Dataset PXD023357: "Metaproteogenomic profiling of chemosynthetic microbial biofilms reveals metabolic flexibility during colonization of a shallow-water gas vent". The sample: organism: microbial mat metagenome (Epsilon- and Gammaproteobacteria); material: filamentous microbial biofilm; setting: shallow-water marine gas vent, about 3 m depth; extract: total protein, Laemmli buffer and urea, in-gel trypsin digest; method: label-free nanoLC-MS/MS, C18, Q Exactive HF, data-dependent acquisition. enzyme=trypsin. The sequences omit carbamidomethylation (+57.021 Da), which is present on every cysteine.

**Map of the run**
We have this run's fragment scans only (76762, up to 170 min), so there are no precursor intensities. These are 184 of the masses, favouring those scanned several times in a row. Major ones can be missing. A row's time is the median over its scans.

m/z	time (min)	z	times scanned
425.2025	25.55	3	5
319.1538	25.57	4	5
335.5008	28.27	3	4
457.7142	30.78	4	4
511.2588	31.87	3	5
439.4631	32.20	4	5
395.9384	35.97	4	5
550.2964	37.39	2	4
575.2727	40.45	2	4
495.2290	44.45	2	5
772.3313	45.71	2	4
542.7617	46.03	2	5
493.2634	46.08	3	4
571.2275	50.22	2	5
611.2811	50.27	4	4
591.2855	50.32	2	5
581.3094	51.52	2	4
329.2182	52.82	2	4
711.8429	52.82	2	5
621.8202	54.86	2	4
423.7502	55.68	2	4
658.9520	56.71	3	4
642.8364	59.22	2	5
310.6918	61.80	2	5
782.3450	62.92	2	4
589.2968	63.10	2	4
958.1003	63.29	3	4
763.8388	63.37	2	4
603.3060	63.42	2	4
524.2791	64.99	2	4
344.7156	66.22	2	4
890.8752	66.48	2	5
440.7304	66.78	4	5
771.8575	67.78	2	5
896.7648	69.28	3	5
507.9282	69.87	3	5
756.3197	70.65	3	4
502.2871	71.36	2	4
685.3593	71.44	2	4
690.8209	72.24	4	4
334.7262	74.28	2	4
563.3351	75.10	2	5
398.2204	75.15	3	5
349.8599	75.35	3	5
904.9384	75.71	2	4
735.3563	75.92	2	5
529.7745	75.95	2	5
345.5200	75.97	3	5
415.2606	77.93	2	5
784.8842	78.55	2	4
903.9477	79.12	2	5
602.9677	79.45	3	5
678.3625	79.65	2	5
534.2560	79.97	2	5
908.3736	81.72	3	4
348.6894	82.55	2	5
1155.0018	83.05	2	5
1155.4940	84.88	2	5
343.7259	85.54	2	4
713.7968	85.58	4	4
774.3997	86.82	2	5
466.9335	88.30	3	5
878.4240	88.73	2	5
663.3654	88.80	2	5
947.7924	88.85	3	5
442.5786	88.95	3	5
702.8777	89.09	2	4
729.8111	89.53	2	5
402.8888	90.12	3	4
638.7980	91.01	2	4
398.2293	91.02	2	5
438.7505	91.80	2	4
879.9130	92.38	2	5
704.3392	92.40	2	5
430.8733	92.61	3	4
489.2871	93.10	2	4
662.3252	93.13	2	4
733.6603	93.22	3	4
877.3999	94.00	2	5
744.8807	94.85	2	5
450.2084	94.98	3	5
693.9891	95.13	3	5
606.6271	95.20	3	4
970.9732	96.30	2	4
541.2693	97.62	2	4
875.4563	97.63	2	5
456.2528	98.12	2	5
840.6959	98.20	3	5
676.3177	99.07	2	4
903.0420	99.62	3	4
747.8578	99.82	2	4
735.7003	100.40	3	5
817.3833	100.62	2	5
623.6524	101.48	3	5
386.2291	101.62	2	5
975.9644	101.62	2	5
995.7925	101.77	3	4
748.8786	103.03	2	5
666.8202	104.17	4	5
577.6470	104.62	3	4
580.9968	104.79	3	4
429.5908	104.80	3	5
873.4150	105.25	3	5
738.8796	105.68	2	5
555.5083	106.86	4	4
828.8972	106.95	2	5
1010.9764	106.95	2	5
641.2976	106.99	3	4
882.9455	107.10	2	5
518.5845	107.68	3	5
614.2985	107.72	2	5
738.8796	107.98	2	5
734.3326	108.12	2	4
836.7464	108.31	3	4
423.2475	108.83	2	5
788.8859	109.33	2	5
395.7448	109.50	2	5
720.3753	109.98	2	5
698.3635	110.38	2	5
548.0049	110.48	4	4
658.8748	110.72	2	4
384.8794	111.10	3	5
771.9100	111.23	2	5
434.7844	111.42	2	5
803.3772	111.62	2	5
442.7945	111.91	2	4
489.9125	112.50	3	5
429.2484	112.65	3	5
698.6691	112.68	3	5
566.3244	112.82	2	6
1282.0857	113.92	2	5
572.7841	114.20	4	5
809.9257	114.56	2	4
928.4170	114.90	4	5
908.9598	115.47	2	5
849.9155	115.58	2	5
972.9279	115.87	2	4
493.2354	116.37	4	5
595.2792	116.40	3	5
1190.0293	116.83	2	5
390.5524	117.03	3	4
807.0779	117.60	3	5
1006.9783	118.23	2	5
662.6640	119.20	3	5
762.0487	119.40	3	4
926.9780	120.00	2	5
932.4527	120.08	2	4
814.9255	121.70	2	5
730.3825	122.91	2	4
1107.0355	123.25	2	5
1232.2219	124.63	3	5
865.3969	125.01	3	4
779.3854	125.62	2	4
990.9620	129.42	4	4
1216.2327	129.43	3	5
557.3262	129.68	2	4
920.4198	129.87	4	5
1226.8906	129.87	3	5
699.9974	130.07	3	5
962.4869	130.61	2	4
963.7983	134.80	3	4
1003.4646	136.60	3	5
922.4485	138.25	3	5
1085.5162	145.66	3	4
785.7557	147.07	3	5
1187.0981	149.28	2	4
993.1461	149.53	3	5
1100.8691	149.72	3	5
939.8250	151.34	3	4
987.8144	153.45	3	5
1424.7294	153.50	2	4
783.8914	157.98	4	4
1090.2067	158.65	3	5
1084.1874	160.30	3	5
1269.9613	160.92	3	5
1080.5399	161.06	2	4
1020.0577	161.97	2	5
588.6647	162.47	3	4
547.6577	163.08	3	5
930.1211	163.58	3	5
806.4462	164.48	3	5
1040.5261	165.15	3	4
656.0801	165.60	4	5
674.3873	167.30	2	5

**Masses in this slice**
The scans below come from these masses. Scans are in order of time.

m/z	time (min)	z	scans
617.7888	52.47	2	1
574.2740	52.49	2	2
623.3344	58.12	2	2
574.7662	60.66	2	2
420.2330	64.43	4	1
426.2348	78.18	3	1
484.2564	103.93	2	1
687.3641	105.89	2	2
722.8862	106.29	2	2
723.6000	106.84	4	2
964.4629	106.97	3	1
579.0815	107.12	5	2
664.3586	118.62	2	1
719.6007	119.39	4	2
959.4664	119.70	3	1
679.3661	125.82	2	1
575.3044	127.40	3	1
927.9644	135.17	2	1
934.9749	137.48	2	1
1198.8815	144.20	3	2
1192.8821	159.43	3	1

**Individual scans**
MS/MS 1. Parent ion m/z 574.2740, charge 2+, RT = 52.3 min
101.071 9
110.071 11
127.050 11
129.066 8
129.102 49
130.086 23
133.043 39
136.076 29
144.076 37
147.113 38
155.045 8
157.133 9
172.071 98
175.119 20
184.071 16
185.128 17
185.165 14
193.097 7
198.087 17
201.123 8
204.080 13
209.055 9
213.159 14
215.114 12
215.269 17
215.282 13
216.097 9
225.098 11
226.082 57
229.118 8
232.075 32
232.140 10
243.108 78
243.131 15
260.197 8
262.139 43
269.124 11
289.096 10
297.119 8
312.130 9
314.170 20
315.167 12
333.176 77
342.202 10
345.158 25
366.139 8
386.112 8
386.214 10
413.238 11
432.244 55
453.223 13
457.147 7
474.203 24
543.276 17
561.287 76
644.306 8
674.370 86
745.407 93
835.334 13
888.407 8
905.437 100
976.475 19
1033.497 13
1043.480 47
Candidate sequences:
1. NGACAIEVADK 0.99
Identified fragments: y1 +K (147.113), y2 +D (262.139), y3 +A (333.176), y4 +V (432.244), y5 +E (561.287), y6 +I (674.370), y7 +A (745.407), y8 +C (905.437), y8++ (453.223), y9 +A (976.475), y10 +G (1033.497), b2 +NG (172.071), b3 +A (243.108), y1-H2O (129.102), y1-NH3 (130.086), y3-H2O (315.167), y5-H2O (543.276), y8-NH3 (888.407), b2-NH3 (155.045), b3-H2O (225.098), b3-NH3 (226.082), b4-NH3 (386.112), b5-NH3 (457.147), a2 (144.076), a3 (215.114), int GA-CO (101.071), int GA (129.066), int AI-CO (157.133), int AI (185.128), int EV-CO (201.123), int AC-CO (204.080), int EV (229.118), int AC (232.075), int IE (243.131), int GAC (289.096), int AIE (314.170), int IEV (342.202), int CAI (345.158), int AIEV (413.238), int CAIE (474.203), imm C(cam) (133.043)

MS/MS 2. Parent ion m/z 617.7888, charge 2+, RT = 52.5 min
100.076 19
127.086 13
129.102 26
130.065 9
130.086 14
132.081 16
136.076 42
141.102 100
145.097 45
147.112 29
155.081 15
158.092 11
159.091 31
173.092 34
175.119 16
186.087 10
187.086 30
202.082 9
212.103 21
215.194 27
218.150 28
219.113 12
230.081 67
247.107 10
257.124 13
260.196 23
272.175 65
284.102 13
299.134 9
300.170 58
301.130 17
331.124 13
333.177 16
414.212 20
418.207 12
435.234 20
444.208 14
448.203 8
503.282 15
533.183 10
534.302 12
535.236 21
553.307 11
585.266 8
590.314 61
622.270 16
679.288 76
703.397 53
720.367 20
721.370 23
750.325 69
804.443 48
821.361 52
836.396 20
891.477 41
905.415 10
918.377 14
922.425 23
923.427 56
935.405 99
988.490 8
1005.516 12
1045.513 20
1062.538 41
Candidate sequences:
1. LWNAAGSSDDAK 0.99
Identified fragments: y1 +K (147.112), y2 +A (218.150), y3 +D (333.177), y4 +D (448.203), y5 +S (535.236), y6 +S (622.270), y7 +G (679.288), y8 +A (750.325), y9 +A (821.361), y10 +N (935.405), b2 +LW (300.170), b3 +N (414.212), y1-H2O (129.102), y1-NH3 (130.086), y10-NH3 (918.377), a2 (272.175), int NAA (257.124), imm W (159.091)

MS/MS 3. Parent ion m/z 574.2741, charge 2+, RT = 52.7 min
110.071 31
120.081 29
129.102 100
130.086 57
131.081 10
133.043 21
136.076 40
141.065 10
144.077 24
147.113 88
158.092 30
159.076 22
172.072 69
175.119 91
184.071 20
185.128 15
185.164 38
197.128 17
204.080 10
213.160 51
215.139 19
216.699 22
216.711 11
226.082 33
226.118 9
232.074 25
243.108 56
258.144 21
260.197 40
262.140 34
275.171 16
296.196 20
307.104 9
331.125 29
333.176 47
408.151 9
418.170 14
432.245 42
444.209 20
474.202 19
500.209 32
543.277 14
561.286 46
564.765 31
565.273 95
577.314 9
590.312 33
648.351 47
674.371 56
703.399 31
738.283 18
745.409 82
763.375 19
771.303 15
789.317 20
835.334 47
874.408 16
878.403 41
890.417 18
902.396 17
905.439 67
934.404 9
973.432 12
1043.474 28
The same precursor as scan 1 and at about the same time. Recurring here: scan 1's y1, y2, y3, y4, y5, y6, y7 and y8.
Candidate sequences:
1. NGACAIEVADK 0.99
Identified fragments: y1 +K (147.113), y2 +D (262.140), y3 +A (333.176), y4 +V (432.245), y5 +E (561.286), y6 +I (674.371), y7 +A (745.409), y8 +C (905.439), b2 +NG (172.072), b3 +A (243.108), y1-H2O (129.102), y1-NH3 (130.086), y5-H2O (543.277), b3-NH3 (226.082), a2 (144.077), parent-H2O++ (565.273), int CAIE (474.202), imm C(cam) (133.043)

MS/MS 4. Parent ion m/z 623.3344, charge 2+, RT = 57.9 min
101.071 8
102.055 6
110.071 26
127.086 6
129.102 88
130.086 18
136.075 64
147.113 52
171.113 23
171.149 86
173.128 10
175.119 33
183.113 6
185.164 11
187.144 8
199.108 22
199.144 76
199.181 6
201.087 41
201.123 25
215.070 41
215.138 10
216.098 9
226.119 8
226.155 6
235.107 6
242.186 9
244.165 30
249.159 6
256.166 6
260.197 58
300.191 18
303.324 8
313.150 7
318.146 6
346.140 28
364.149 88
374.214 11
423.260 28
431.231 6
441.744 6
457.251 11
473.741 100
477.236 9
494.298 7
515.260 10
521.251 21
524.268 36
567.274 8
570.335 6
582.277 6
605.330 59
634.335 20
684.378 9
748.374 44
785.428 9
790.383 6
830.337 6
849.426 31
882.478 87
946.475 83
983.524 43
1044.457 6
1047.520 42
Candidate sequences:
1. VVTPTNIM(ox)AQR 0.99
Identified fragments: y1 +R (175.119), y3 +AQ (374.214), y4 +M(ox) (521.251), y5 +I (634.335), y6 +N (748.374), y7 +T (849.426), y8 +P (946.475), y8++ (473.741), y9 +T (1047.520), y9++ (524.268), b2 +VV (199.144), b3 +T (300.191), y4-CH4SO (457.251), y5-CH4SO (570.335), y6-CH4SO (684.378), y7-CH4SO (785.428), y8-CH4SO (882.478), y8-CH4SO++ (441.744), y9-CH4SO (983.524), y9-H2O++ (515.260), a2 (171.149), int PTN (313.150), imm Q (101.071)

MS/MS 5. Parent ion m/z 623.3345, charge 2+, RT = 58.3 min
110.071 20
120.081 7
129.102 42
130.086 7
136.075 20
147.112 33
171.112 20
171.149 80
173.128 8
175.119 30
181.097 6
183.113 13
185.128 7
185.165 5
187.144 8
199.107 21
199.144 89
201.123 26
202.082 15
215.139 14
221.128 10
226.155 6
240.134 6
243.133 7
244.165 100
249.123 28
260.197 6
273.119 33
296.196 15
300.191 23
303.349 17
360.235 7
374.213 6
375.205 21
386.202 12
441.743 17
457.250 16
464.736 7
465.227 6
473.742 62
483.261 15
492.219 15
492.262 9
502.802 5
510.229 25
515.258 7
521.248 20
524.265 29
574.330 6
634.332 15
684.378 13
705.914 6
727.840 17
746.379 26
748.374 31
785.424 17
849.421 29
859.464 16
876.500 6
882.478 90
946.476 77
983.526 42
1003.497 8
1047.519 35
Same precursor as scan 4 and at about the same time. Recurring here: that scan's y4, y5, y6, y7, y8, y8++, y9 and y9++.
Candidate sequences:
1. VVTPTNIM(ox)AQR 0.99
Identified fragments: y1 +R (175.119), y3 +AQ (374.213), y4 +M(ox) (521.248), y5 +I (634.332), y6 +N (748.374), y7 +T (849.421), y8 +P (946.476), y8++ (473.742), y9 +T (1047.519), y9++ (524.265), b2 +VV (199.144), b3 +T (300.191), y4-CH4SO (457.250), y6-CH4SO (684.378), y7-CH4SO (785.424), y8-CH4SO (882.478), y8-CH4SO++ (441.743), y8-H2O++ (464.736), y8-NH3++ (465.227), y9-CH4SO (983.526), y9-CH4SO++ (492.262), y9-H2O++ (515.258), a2 (171.149)

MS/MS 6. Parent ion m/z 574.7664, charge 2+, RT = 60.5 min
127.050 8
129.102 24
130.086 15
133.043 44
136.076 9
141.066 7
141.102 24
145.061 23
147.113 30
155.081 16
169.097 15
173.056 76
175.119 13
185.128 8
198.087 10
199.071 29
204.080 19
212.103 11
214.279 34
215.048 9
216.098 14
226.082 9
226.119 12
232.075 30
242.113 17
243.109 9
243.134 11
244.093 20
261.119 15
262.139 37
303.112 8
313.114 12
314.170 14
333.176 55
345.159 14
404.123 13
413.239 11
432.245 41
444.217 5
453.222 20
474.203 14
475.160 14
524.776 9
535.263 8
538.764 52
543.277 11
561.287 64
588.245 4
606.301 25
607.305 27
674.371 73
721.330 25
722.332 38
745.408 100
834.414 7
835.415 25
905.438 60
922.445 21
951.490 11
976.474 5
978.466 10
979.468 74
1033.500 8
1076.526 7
Compared with scan 3, the neutral mass is about 0.98 Da heavier. The peaks in common include scan 3's y1, y2, y3, y4, y5, y6, y7 and y8. Shifted by that mass: that scan's b2 to 173.056, b3 to 244.093.
Candidate sequences:
1. N(deam)GACAIEVADK 0.99
Identified fragments: y1 +K (147.113), y2 +D (262.139), y3 +A (333.176), y4 +V (432.245), y5 +E (561.287), y6 +I (674.371), y7 +A (745.408), y8 +C (905.438), y8++ (453.222), y9 +A (976.474), y10 +G (1033.500), b2 +N(deam)G (173.056), b3 +A (244.093), b4 +C (404.123), b5 +A (475.160), b6 +I (588.245), y1-H2O (129.102), y1-NH3 (130.086), y5-H2O (543.277), y8-H2O++ (444.217), b3-H2O (226.082), a2 (145.061), a3 (216.098), int AI (185.128), int AC-CO (204.080), int AC (232.075), int IE (243.134), int ACA (303.112), int AIE (314.170), int CAI (345.159), int AIEV (413.239), int CAIE (474.203), imm C(cam) (133.043)

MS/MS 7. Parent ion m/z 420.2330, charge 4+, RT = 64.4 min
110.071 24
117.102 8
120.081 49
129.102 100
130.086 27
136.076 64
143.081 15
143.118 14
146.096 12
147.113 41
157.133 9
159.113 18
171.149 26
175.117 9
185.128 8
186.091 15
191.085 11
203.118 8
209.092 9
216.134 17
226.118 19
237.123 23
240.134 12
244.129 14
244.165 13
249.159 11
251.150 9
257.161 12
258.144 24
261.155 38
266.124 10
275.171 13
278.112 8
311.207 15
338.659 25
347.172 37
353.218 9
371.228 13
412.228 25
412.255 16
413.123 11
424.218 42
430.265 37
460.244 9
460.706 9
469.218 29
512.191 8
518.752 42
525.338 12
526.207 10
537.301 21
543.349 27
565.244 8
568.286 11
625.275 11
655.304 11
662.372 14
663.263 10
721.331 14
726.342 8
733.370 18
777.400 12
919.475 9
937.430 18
Candidate sequences:
1. SKITIVVCDHIHQK 0.99
Identified fragments: y1 +K (147.113), y2 +Q (275.171), y3 +H (412.228), y5 +HI (662.372), y6 +D (777.400), y7 +C (937.430), y7++ (469.218), y8++ +V (518.752), y9++ +V (568.286), b2 +SK (216.134), b4 +IT (430.265), b5 +I (543.349), y1-H2O (129.102), y1-NH3 (130.086), y2-H2O (257.161), y2-NH3 (258.144), y7-NH3++ (460.706), b3-H2O (311.207), b4-H2O (412.255), b5-H2O (525.338), int CDH (413.123), int VCDH (512.191), int CDHI (526.207), imm H (110.071)

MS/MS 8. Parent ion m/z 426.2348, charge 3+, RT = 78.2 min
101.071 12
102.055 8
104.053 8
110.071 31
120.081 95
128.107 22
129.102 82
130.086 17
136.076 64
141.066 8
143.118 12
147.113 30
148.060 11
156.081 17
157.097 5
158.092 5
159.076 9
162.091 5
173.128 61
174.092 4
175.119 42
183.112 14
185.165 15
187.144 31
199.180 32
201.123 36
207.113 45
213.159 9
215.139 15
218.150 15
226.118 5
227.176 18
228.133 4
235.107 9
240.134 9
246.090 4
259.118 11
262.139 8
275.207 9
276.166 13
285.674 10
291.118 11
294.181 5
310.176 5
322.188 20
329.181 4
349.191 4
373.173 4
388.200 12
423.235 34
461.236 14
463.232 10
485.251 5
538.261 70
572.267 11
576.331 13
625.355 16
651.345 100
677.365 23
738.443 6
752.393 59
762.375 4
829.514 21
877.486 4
Candidate sequences: no confident match

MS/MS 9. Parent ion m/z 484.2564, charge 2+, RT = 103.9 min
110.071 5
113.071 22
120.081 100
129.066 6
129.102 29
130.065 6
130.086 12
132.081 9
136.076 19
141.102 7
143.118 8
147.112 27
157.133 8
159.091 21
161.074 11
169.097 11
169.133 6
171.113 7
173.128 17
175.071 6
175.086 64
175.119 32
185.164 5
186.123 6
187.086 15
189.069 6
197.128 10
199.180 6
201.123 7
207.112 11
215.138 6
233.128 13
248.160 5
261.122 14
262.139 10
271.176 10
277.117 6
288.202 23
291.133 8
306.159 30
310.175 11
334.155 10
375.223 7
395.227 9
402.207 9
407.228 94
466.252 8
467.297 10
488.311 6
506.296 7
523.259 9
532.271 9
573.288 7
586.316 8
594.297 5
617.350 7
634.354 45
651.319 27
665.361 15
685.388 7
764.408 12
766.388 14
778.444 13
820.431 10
Candidate sequences:
1. FWGAVPYK 0.95
Identified fragments: y1 +K (147.112), y2 +Y (310.175), y3 +P (407.228), y4 +V (506.296), y6 +GA (634.354), y7 +W (820.431), b2 +FW (334.155), y1-H2O (129.102), y1-NH3 (130.086), y7-NH3++ (402.207), a2 (306.159), int GA (129.066), int AV-CO (143.118), int VP-CO (169.133), int AV (171.113), int VP (197.128), int PY-CO (233.128), int PY (261.122), imm F (120.081), imm Y (136.076), imm W (159.091)

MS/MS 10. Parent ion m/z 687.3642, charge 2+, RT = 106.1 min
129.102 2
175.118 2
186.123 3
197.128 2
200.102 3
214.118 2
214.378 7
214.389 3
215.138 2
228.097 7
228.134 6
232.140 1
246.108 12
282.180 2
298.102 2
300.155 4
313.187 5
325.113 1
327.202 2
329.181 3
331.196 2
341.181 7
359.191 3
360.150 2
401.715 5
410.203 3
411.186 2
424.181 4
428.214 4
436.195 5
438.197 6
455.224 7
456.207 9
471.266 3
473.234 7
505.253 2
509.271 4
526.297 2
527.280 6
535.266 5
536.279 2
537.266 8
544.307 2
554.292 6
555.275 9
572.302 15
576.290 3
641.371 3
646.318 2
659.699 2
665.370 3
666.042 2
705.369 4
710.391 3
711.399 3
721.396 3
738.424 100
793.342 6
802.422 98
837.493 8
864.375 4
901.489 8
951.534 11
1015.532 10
Candidate sequences:
1. SGTLNVPGIVGM(ox)GR 0.99
Identified fragments: y1 +R (175.118), y2 +G (232.140), y4 +GM(ox) (436.195), y5 +V (535.266), y7 +GI (705.369), y8 +P (802.422), y8++ (401.715), y9 +V (901.489), y10 +N (1015.532), b3 +SGT (246.108), b4 +L (359.191), b5 +N (473.234), b6 +V (572.302), y5-CH4SO (471.266), y7-CH4SO (641.371), y8-CH4SO (738.424), y9-CH4SO (837.493), y10-CH4SO (951.534), b3-H2O (228.097), b4-H2O (341.181), b5-H2O (455.224), b5-NH3 (456.207), b6-H2O (554.292), b6-NH3 (555.275), a4 (331.196), a6 (544.307), int NV-CO (186.123), int VP (197.128), int NV (214.118), int TL (215.138), int LN (228.134), int LNV (327.202), int TLN (329.181)

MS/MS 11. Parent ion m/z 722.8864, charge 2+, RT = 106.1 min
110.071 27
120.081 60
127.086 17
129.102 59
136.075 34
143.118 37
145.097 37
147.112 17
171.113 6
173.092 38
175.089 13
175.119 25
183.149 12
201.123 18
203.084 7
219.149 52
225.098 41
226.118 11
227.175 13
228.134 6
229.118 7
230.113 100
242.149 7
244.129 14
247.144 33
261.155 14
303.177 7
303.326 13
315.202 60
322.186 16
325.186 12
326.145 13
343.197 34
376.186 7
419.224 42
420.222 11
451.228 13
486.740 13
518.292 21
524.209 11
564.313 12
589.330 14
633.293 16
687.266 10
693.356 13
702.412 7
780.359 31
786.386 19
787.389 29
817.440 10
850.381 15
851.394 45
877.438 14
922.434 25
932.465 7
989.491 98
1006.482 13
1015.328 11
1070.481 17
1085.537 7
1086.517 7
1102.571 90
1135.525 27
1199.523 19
Candidate sequences:
1. TAGILGDDLAVSANK 0.99
Identified fragments: y1 +K (147.112), y2 +N (261.155), y4 +SA (419.224), y5 +V (518.292), y6 +A (589.330), y7 +L (702.412), y8 +D (817.440), y9 +D (932.465), y10 +G (989.491), y11 +L (1102.571), b2 +TA (173.092), b3 +G (230.113), b4 +I (343.197), y1-H2O (129.102), y2-NH3 (244.129), y11-NH3 (1085.537), b4-H2O (325.186), a2 (145.097), a4 (315.202), int AGI (242.149)

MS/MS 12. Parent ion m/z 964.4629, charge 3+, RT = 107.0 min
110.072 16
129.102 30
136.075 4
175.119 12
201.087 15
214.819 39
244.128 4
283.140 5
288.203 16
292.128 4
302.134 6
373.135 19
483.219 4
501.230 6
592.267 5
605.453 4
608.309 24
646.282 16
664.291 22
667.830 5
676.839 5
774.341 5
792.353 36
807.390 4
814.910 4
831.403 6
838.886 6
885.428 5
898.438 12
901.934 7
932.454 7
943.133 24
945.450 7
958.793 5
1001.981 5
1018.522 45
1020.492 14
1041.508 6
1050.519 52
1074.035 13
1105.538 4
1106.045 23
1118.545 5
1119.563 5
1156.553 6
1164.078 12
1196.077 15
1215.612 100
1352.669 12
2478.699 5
Candidate sequences:
1. AEGENYKPLSFGM(ox)VHPVSTHNYELR 0.98
Identified fragments: y1 +R (175.119), y2 +L (288.203), y6 (831.403), y7 +T (932.454), y9 +VS (1118.545), y10 +P (1215.612), y10++ (608.309), y11 +H (1352.669), y11++ (676.839), y15++ (901.934), y16++ +S (945.450), y17++ +L (1001.981), y18++ +P (1050.519), b2 +AE (201.087), b7 (792.353), b15++ (838.886), b21++ (1156.553), y11-H2O++ (667.830), y18-CH4SO++ (1018.522), y18-H2O++ (1041.508), y19-NH3++ (1106.045), b7-H2O (774.341), parent-CH4SO+++ (943.133), parent-NH3+++ (958.793), int SFG (292.128), imm H (110.072), imm Y (136.075)

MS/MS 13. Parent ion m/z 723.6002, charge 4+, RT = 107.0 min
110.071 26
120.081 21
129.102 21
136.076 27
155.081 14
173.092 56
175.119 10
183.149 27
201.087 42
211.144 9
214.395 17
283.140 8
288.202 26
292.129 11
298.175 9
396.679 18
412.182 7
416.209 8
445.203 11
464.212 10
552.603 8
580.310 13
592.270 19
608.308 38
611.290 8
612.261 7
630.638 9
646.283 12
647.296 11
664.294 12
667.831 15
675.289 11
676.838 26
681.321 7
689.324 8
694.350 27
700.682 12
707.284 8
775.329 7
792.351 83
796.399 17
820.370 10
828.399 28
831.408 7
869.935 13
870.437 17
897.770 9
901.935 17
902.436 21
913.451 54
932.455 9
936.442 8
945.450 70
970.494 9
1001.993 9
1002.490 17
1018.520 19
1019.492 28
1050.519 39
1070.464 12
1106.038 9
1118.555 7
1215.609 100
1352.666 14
Same neutral mass as scan 12, at another charge and at about the same time. Shared peaks include scan 12's y10, y10++, y11, y11++, y15++, y16++, y17++ and y18++.
Candidate sequences:
1. AEGENYKPLSFGM(ox)VHPVSTHNYELR 0.98
Identified fragments: y1 +R (175.119), y2 +L (288.202), y4 +YE (580.310), y5 +N (694.350), y6 +H (831.408), y6++ (416.209), y7 +T (932.455), y8 +S (1019.492), y9 +V (1118.555), y10 +P (1215.609), y10++ (608.308), y11 +H (1352.666), y11++ (676.838), y14++ +GM(ox)V (828.399), y14+++ (552.603), y15++ +F (901.935), y16++ +S (945.450), y16+++ (630.638), y17++ +L (1001.993), y18++ +P (1050.519), y18+++ (700.682), y23+++ (897.770), b2 +AE (201.087), b7 (792.351), b7++ (396.679), b8++ +P (445.203), b9 +L (1002.490), y11-H2O++ (667.831), y14-CH4SO++ (796.399), y15-CH4SO++ (869.935), y16-CH4SO++ (913.451), y16-H2O++ (936.442), y18-CH4SO++ (1018.520), b7-NH3 (775.329), a2 (173.092), int PL-CO (183.149), int PL (211.144), int SFG (292.129), int PLS (298.175), imm H (110.071), imm F (120.081), imm Y (136.076), y15-CH4SO++ M+1 (870.437), y15++ M+1 (902.436)

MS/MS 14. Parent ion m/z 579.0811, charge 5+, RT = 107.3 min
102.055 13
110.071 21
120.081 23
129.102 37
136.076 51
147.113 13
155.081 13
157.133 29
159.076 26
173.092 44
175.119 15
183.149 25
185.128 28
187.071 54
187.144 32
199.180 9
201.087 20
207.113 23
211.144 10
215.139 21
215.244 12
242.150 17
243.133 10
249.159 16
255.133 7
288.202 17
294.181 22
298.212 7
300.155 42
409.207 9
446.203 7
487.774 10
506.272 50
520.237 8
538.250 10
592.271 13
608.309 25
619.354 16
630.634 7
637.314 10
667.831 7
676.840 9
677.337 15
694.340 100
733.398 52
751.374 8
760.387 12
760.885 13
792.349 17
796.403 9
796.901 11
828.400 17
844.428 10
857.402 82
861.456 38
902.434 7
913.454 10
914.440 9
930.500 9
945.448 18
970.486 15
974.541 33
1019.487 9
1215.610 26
The same neutral mass as scan 12, at another charge and at about the same time. Shared peaks include scan 12's b2, b7, y1, y2, y10, y10++, y11++ and y16++.
Candidate sequences:
1. AEGENYKPLSFGM(ox)VHPVSTHNYELR 0.90
Identified fragments: y1 +R (175.119), y2 +L (288.202), y8 (1019.487), y10 +PV (1215.610), y10++ (608.309), y11++ +H (676.840), y14++ +GM(ox)V (828.400), y16++ +SF (945.448), y16+++ (630.634), b2 +AE (201.087), b7 (792.349), y7-H2O (914.440), y11-H2O++ (667.831), y14-CH4SO++ (796.403), y16-CH4SO++ (913.454), a2 (173.092), int NYEL (520.237), imm E (102.055), imm H (110.071), imm F (120.081), imm Y (136.076), y11++ M+1 (677.337), y14-CH4SO++ M+1 (796.901)

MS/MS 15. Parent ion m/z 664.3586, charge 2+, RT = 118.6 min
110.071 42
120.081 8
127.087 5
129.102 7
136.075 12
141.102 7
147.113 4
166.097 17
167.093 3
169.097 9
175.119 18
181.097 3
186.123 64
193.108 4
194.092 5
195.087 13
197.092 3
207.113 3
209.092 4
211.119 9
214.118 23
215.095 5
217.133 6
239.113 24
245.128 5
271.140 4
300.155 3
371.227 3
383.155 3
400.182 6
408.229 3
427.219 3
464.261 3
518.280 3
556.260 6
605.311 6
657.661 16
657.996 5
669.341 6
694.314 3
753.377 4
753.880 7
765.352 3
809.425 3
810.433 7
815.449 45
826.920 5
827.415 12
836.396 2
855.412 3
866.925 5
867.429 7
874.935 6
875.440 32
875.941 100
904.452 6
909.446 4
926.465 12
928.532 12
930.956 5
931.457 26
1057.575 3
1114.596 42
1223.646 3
Candidate sequences:
1. NVGELPLSEELK 0.99
Identified fragments: y1 +K (147.113), y4 +EEL (518.280), y5 +S (605.311), y7 +PL (815.449), y7++ (408.229), y8 +L (928.532), y9 +E (1057.575), y10 +G (1114.596), b2 +NV (214.118), b3 +G (271.140), b4 +E (400.182), b8 (810.433), y1-H2O (129.102), y3-H2O (371.227), b2-NH3 (197.092), b4-NH3 (383.155), a2 (186.123), int GEL (300.155), int PLSE (427.219), int PLSEE (556.260), int PLSEEL (669.341)

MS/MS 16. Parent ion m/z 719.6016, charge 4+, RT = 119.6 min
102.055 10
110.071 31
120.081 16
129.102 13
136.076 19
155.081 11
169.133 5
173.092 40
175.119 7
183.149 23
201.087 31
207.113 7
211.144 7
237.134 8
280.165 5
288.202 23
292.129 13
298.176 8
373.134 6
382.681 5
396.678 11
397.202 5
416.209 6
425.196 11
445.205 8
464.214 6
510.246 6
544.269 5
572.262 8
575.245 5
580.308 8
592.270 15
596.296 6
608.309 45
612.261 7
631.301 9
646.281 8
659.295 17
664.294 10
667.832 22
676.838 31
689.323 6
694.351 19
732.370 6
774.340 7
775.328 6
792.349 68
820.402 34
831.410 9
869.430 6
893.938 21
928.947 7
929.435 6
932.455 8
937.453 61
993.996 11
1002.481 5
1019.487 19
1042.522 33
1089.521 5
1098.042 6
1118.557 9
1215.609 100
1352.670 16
Compared with scan 12, this peptide measures about 15.99 Da lighter. Recurring here: scan 12's y2, y6, y7, y9, y10, y10++, y11 and y11++. Moved by the same mass, divided by the ion's charge: that scan's y15++ to 893.938, y16++ to 937.453, y17++ to 993.996, y18++ to 1042.522.
Candidate sequences:
1. AEGENYKPLSFGMVHPVSTHNYELR 0.95
Identified fragments: y1 +R (175.119), y2 +L (288.202), y4 +YE (580.308), y5 +N (694.351), y6 +H (831.410), y6++ (416.209), y7 +T (932.455), y8 +S (1019.487), y8++ (510.246), y9 +V (1118.557), y10 +P (1215.609), y10++ (608.309), y11 +H (1352.670), y11++ (676.838), y14++ +GMV (820.402), y15++ +F (893.938), y15+++ (596.296), y16++ +S (937.453), y17++ +L (993.996), y18++ +P (1042.522), b2 +AE (201.087), b7 (792.349), b7++ (396.678), b8++ +P (445.205), b9 +L (1002.481), b10 +S (1089.521), b17++ (928.947), y11-H2O++ (667.832), b7-H2O (774.340), b7-NH3 (775.328), a2 (173.092), int PL-CO (183.149), int PL (211.144), int VH (237.134), int PLS-H2O (280.165), int SFG (292.129), int PLS (298.176), int GMVH (425.196), imm E (102.055), imm H (110.071), imm F (120.081), imm Y (136.076)

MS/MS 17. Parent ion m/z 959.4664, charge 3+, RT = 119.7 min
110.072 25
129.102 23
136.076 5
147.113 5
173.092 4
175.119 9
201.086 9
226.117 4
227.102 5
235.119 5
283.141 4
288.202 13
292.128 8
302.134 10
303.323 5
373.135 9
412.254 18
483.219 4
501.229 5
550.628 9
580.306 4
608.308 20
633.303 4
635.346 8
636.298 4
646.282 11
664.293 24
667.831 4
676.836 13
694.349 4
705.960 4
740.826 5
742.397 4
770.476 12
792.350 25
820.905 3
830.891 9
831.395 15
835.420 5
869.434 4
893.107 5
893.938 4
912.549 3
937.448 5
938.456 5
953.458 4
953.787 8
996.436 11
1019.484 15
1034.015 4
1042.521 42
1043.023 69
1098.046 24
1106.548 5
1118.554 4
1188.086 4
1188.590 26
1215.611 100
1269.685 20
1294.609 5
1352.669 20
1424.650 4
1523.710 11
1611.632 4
Candidate sequences:
1. AEGENYKPLSFGMVHPVSTHNYELR via the M+1 peak 0.99
Identified fragments: y1 +R (175.119), y2 +L (288.202), y4 +YE (580.306), y5 +N (694.349), y8 +STH (1019.484), y9 +V (1118.554), y10 +P (1215.611), y10++ (608.308), y11 +H (1352.669), y11++ (676.836), y15++ (893.938), y16++ +S (937.448), y18++ +PL (1042.521), b2 +AE (201.086), b7 (792.350), b13 (1424.650), b14 +V (1523.710), b15++ +H (830.891), y11-H2O++ (667.831), y18-NH3++ (1034.015), y19-NH3++ (1098.046), a2 (173.092), parent-NH3+++ (953.458), int HP (235.119), int SFG (292.128), int PLSFGM (633.303), imm H (110.072), imm Y (136.076), b15++ M+1 (831.395), parent-NH3+++ M+1 (953.787), y18++ M+1 (1043.023)

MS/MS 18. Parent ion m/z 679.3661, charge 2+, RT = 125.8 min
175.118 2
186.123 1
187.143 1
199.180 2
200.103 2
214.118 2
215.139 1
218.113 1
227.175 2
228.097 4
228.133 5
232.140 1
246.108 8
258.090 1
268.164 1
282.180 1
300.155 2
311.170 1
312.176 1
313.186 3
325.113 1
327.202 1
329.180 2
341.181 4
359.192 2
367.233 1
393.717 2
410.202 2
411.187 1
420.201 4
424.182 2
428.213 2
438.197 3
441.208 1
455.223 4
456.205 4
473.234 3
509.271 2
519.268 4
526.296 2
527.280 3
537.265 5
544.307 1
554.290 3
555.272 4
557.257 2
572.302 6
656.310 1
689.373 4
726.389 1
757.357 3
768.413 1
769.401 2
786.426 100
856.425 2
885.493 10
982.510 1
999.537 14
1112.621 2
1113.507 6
Compared with scan 10, this peptide measures about 16.00 Da lighter. Recurring here: scan 10's b3, b4, b5, b6, y1 and y2. Shifted by that mass, divided by the ion's charge: scan 10's y4 to 420.201, y5 to 519.268, y7 to 689.373, y8 to 786.426, y8++ to 393.717.
Candidate sequences:
1. SGTLNVPGIVGMGR 0.99
Identified fragments: y1 +R (175.118), y2 +G (232.140), y4 +GM (420.201), y5 +V (519.268), y7 +GI (689.373), y8 +P (786.426), y8++ (393.717), y9 +V (885.493), y10 +N (999.537), y11 +L (1112.621), b3 +SGT (246.108), b4 +L (359.192), b5 +N (473.234), b6 +V (572.302), y8-NH3 (769.401), y10-NH3 (982.510), b3-H2O (228.097), b4-H2O (341.181), b5-H2O (455.223), b5-NH3 (456.205), b6-H2O (554.290), b6-NH3 (555.272), a3 (218.113), a6 (544.307), int NV-CO (186.123), int TL-CO (187.143), int NV (214.118), int TL (215.139), int LN (228.133), int PGI (268.164), int NVP (311.170), int LNV (327.202), int TLN (329.180), int VPGI (367.233)

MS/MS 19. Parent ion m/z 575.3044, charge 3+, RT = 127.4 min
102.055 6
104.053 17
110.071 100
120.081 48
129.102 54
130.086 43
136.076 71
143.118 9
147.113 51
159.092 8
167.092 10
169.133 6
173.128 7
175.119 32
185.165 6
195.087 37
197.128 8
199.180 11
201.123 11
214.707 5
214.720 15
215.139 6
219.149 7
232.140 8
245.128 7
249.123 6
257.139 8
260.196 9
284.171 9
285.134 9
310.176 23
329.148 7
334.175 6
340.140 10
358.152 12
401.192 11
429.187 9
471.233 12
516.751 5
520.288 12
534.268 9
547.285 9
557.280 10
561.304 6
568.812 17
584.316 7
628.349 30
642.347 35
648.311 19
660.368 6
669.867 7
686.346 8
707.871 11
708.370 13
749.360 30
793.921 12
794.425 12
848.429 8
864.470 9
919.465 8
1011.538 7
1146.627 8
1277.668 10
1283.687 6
Candidate sequences:
1. HGYLLGLREPFMYK 0.99
Identified fragments: y1 +K (147.113), y2 +Y (310.176), y13++ (793.921), b2 +HG (195.087), b3 +Y (358.152), b4 +L (471.233), b5 +L (584.316), b9++ (520.288), b10++ +P (568.812), b11 +F (1283.687), b11++ (642.347), b12++ +M (707.871), y1-H2O (129.102), y1-NH3 (130.086), b3-H2O (340.140), a2 (167.092), int PF (245.128), int GYL (334.175), imm E (102.055), imm M (104.053), imm H (110.071), imm F (120.081), imm Y (136.076), b12++ M+1 (708.370), y13++ M+1 (794.425)

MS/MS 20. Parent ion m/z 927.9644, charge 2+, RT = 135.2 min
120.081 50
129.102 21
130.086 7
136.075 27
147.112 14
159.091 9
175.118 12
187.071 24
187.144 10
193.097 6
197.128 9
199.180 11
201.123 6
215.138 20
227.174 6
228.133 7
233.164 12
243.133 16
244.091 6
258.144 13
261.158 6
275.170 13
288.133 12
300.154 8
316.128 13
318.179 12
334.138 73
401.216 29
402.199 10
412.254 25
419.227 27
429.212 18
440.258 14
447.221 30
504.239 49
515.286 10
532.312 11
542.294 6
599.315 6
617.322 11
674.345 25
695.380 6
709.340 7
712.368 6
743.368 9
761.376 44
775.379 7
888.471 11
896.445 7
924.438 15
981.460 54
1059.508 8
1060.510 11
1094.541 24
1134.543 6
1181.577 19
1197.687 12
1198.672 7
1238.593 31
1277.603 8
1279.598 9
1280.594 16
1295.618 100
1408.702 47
Candidate sequences:
1. EGFILGGSLGYSGIGGDQK 0.99
Identified fragments: y1 +K (147.112), y2 +Q (275.170), y5 +GGD (504.239), y9 (924.438), y10 +G (981.460), y14 (1295.618), b2 +EG (187.071), b3 +F (334.138), b4 +I (447.221), b6 +LG (617.322), b7 +G (674.345), b8 +S (761.376), b11 +LGY (1094.541), b12 +S (1181.577), b13 +G (1238.593), b15 +IG (1408.702), y1-H2O (129.102), y1-NH3 (130.086), y2-NH3 (258.144), y14-H2O (1277.603), b3-H2O (316.128), b4-H2O (429.212), b5-H2O (542.294), b6-H2O (599.315), b8-H2O (743.368), a4 (419.227), int IL-CO (199.180), int SL (201.123), int IL (227.174), int LGG (228.133), int FI-CO (233.164), int DQ (244.091), int FI (261.158), int GFI (318.179), imm F (120.081), imm Y (136.075)

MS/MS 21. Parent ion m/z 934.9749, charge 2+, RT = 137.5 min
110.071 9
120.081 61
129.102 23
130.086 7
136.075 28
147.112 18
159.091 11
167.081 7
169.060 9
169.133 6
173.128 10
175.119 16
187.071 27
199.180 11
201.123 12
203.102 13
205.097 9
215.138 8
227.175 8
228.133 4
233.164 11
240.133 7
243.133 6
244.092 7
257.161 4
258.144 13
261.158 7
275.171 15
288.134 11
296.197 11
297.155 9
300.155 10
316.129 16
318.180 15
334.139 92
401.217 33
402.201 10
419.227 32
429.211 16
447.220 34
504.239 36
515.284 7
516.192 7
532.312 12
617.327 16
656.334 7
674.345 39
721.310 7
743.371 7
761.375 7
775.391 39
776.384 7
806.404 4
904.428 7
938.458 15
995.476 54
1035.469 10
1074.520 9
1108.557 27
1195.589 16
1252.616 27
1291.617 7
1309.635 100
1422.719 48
Candidate sequences: unidentified

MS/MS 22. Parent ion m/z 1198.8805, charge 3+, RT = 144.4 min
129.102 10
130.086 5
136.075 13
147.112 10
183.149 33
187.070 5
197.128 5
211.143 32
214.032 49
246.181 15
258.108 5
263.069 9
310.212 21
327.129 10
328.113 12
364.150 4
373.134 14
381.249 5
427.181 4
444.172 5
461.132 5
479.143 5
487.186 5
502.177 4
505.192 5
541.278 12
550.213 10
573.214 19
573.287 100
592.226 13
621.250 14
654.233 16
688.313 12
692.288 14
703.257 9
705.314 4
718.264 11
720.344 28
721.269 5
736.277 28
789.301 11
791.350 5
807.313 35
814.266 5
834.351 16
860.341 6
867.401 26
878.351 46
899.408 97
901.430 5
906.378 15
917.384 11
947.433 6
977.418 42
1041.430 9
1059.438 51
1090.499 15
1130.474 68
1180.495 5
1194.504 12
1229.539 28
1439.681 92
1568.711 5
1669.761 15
Candidate sequences:
1. ADADAEYAAVIEIN(deam)M(ox)SEITEPIVACPNDPDDVK via the M+2 peak 0.85
2. another sequence or form 0.15
Identified fragments: y1 +K (147.112), y2 +V (246.181), y5 +PDD (573.287), y6 +D (688.313), y8 +PN (899.408), y9 +C (1059.438), y10 +A (1130.474), y11 +V (1229.539), y13 +PI (1439.681), y13++ (720.344), y14 +E (1568.711), y15 +T (1669.761), b2 +AD (187.070), b3 +A (258.108), b4 +D (373.134), b5 +A (444.172), b6 +E (573.214), b7 +Y (736.277), b8 +A (807.313), b9 +A (878.351), b10 +V (977.418), b11 +I (1090.499), y1-H2O (129.102), y1-NH3 (130.086), y9-H2O (1041.430), b7-H2O (718.264), b8-H2O (789.301), b9-H2O (860.341), int PI-CO (183.149), int PI (211.143), int N(deam)M(ox) (263.069), int PIV (310.212), int PND (327.129), int DPD (328.113), int AEY (364.150), int PIVA (381.249), int PDDV (427.181), int N(deam)M(ox)SE (479.143), int EIN(deam)M(ox) (505.192), int PIVAC (541.278), int PNDPDD (654.233), imm Y (136.075)

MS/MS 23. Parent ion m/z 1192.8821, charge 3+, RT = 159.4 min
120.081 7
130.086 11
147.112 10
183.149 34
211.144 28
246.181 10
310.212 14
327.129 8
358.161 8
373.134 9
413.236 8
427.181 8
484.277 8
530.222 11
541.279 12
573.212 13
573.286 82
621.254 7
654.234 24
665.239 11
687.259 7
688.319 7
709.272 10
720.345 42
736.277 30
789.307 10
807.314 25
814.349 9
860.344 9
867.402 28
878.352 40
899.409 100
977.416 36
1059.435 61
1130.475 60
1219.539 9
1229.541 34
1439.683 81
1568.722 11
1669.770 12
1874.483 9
Candidate sequences:
1. ADADAEYAAVIEIN(deam)MSEITEPIVACPNDPDDVK 0.65
2. ADADAEYAAVIEINMSEITEPIVACPNDPDDVK via the M+1 peak 0.25
The 1 Da shift has two readings: isotope or deamidation.
Identified fragments (first sequence): y1 +K (147.112), y2 +V (246.181), y5 +PDD (573.286), y6 +D (688.319), y8 +PN (899.409), y9 +C (1059.435), y9++ (530.222), y10 +A (1130.475), y11 +V (1229.541), y13 +PI (1439.683), y13++ (720.345), y14 +E (1568.722), y15 +T (1669.770), b4 (373.134), b6 +AE (573.212), b7 +Y (736.277), b8 +A (807.314), b9 +A (878.352), b10 +V (977.416), b12 +IE (1219.539), y1-NH3 (130.086), b8-H2O (789.307), b9-H2O (860.344), int PI-CO (183.149), int PI (211.144), int PIV (310.212), int PND (327.129), int EIN(deam) (358.161), int AVIE (413.236), int PDDV (427.181), int PIVAC (541.279), int PNDPDD (654.234)

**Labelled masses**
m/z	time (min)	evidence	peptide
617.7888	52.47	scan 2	LWNAAGSSDDAK
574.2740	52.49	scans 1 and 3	NGACAIEVADK
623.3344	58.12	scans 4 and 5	VVTPTNIM(ox)AQR
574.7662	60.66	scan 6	N(deam)GACAIEVADK
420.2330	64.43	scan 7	SKITIVVCDHIHQK
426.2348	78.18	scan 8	not assigned
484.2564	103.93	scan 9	FWGAVPYK
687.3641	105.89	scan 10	SGTLNVPGIVGM(ox)GR
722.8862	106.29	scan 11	TAGILGDDLAVSANK
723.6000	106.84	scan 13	AEGENYKPLSFGM(ox)VHPVSTHNYELR
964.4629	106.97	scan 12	AEGENYKPLSFGM(ox)VHPVSTHNYELR
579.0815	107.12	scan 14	AEGENYKPLSFGM(ox)VHPVSTHNYELR
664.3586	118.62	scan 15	NVGELPLSEELK
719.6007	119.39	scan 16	AEGENYKPLSFGMVHPVSTHNYELR
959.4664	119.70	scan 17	AEGENYKPLSFGMVHPVSTHNYELR via the M+1 peak
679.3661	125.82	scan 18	SGTLNVPGIVGMGR
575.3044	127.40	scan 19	HGYLLGLREPFMYK
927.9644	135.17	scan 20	EGFILGGSLGYSGIGGDQK
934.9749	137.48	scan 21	not assigned
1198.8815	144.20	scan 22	ADADAEYAAVIEIN(deam)M(ox)SEITEPIVACPNDPDDVK via the M+2 peak
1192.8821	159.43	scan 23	ADADAEYAAVIEIN(deam)MSEITEPIVACPNDPDDVK (uncertain)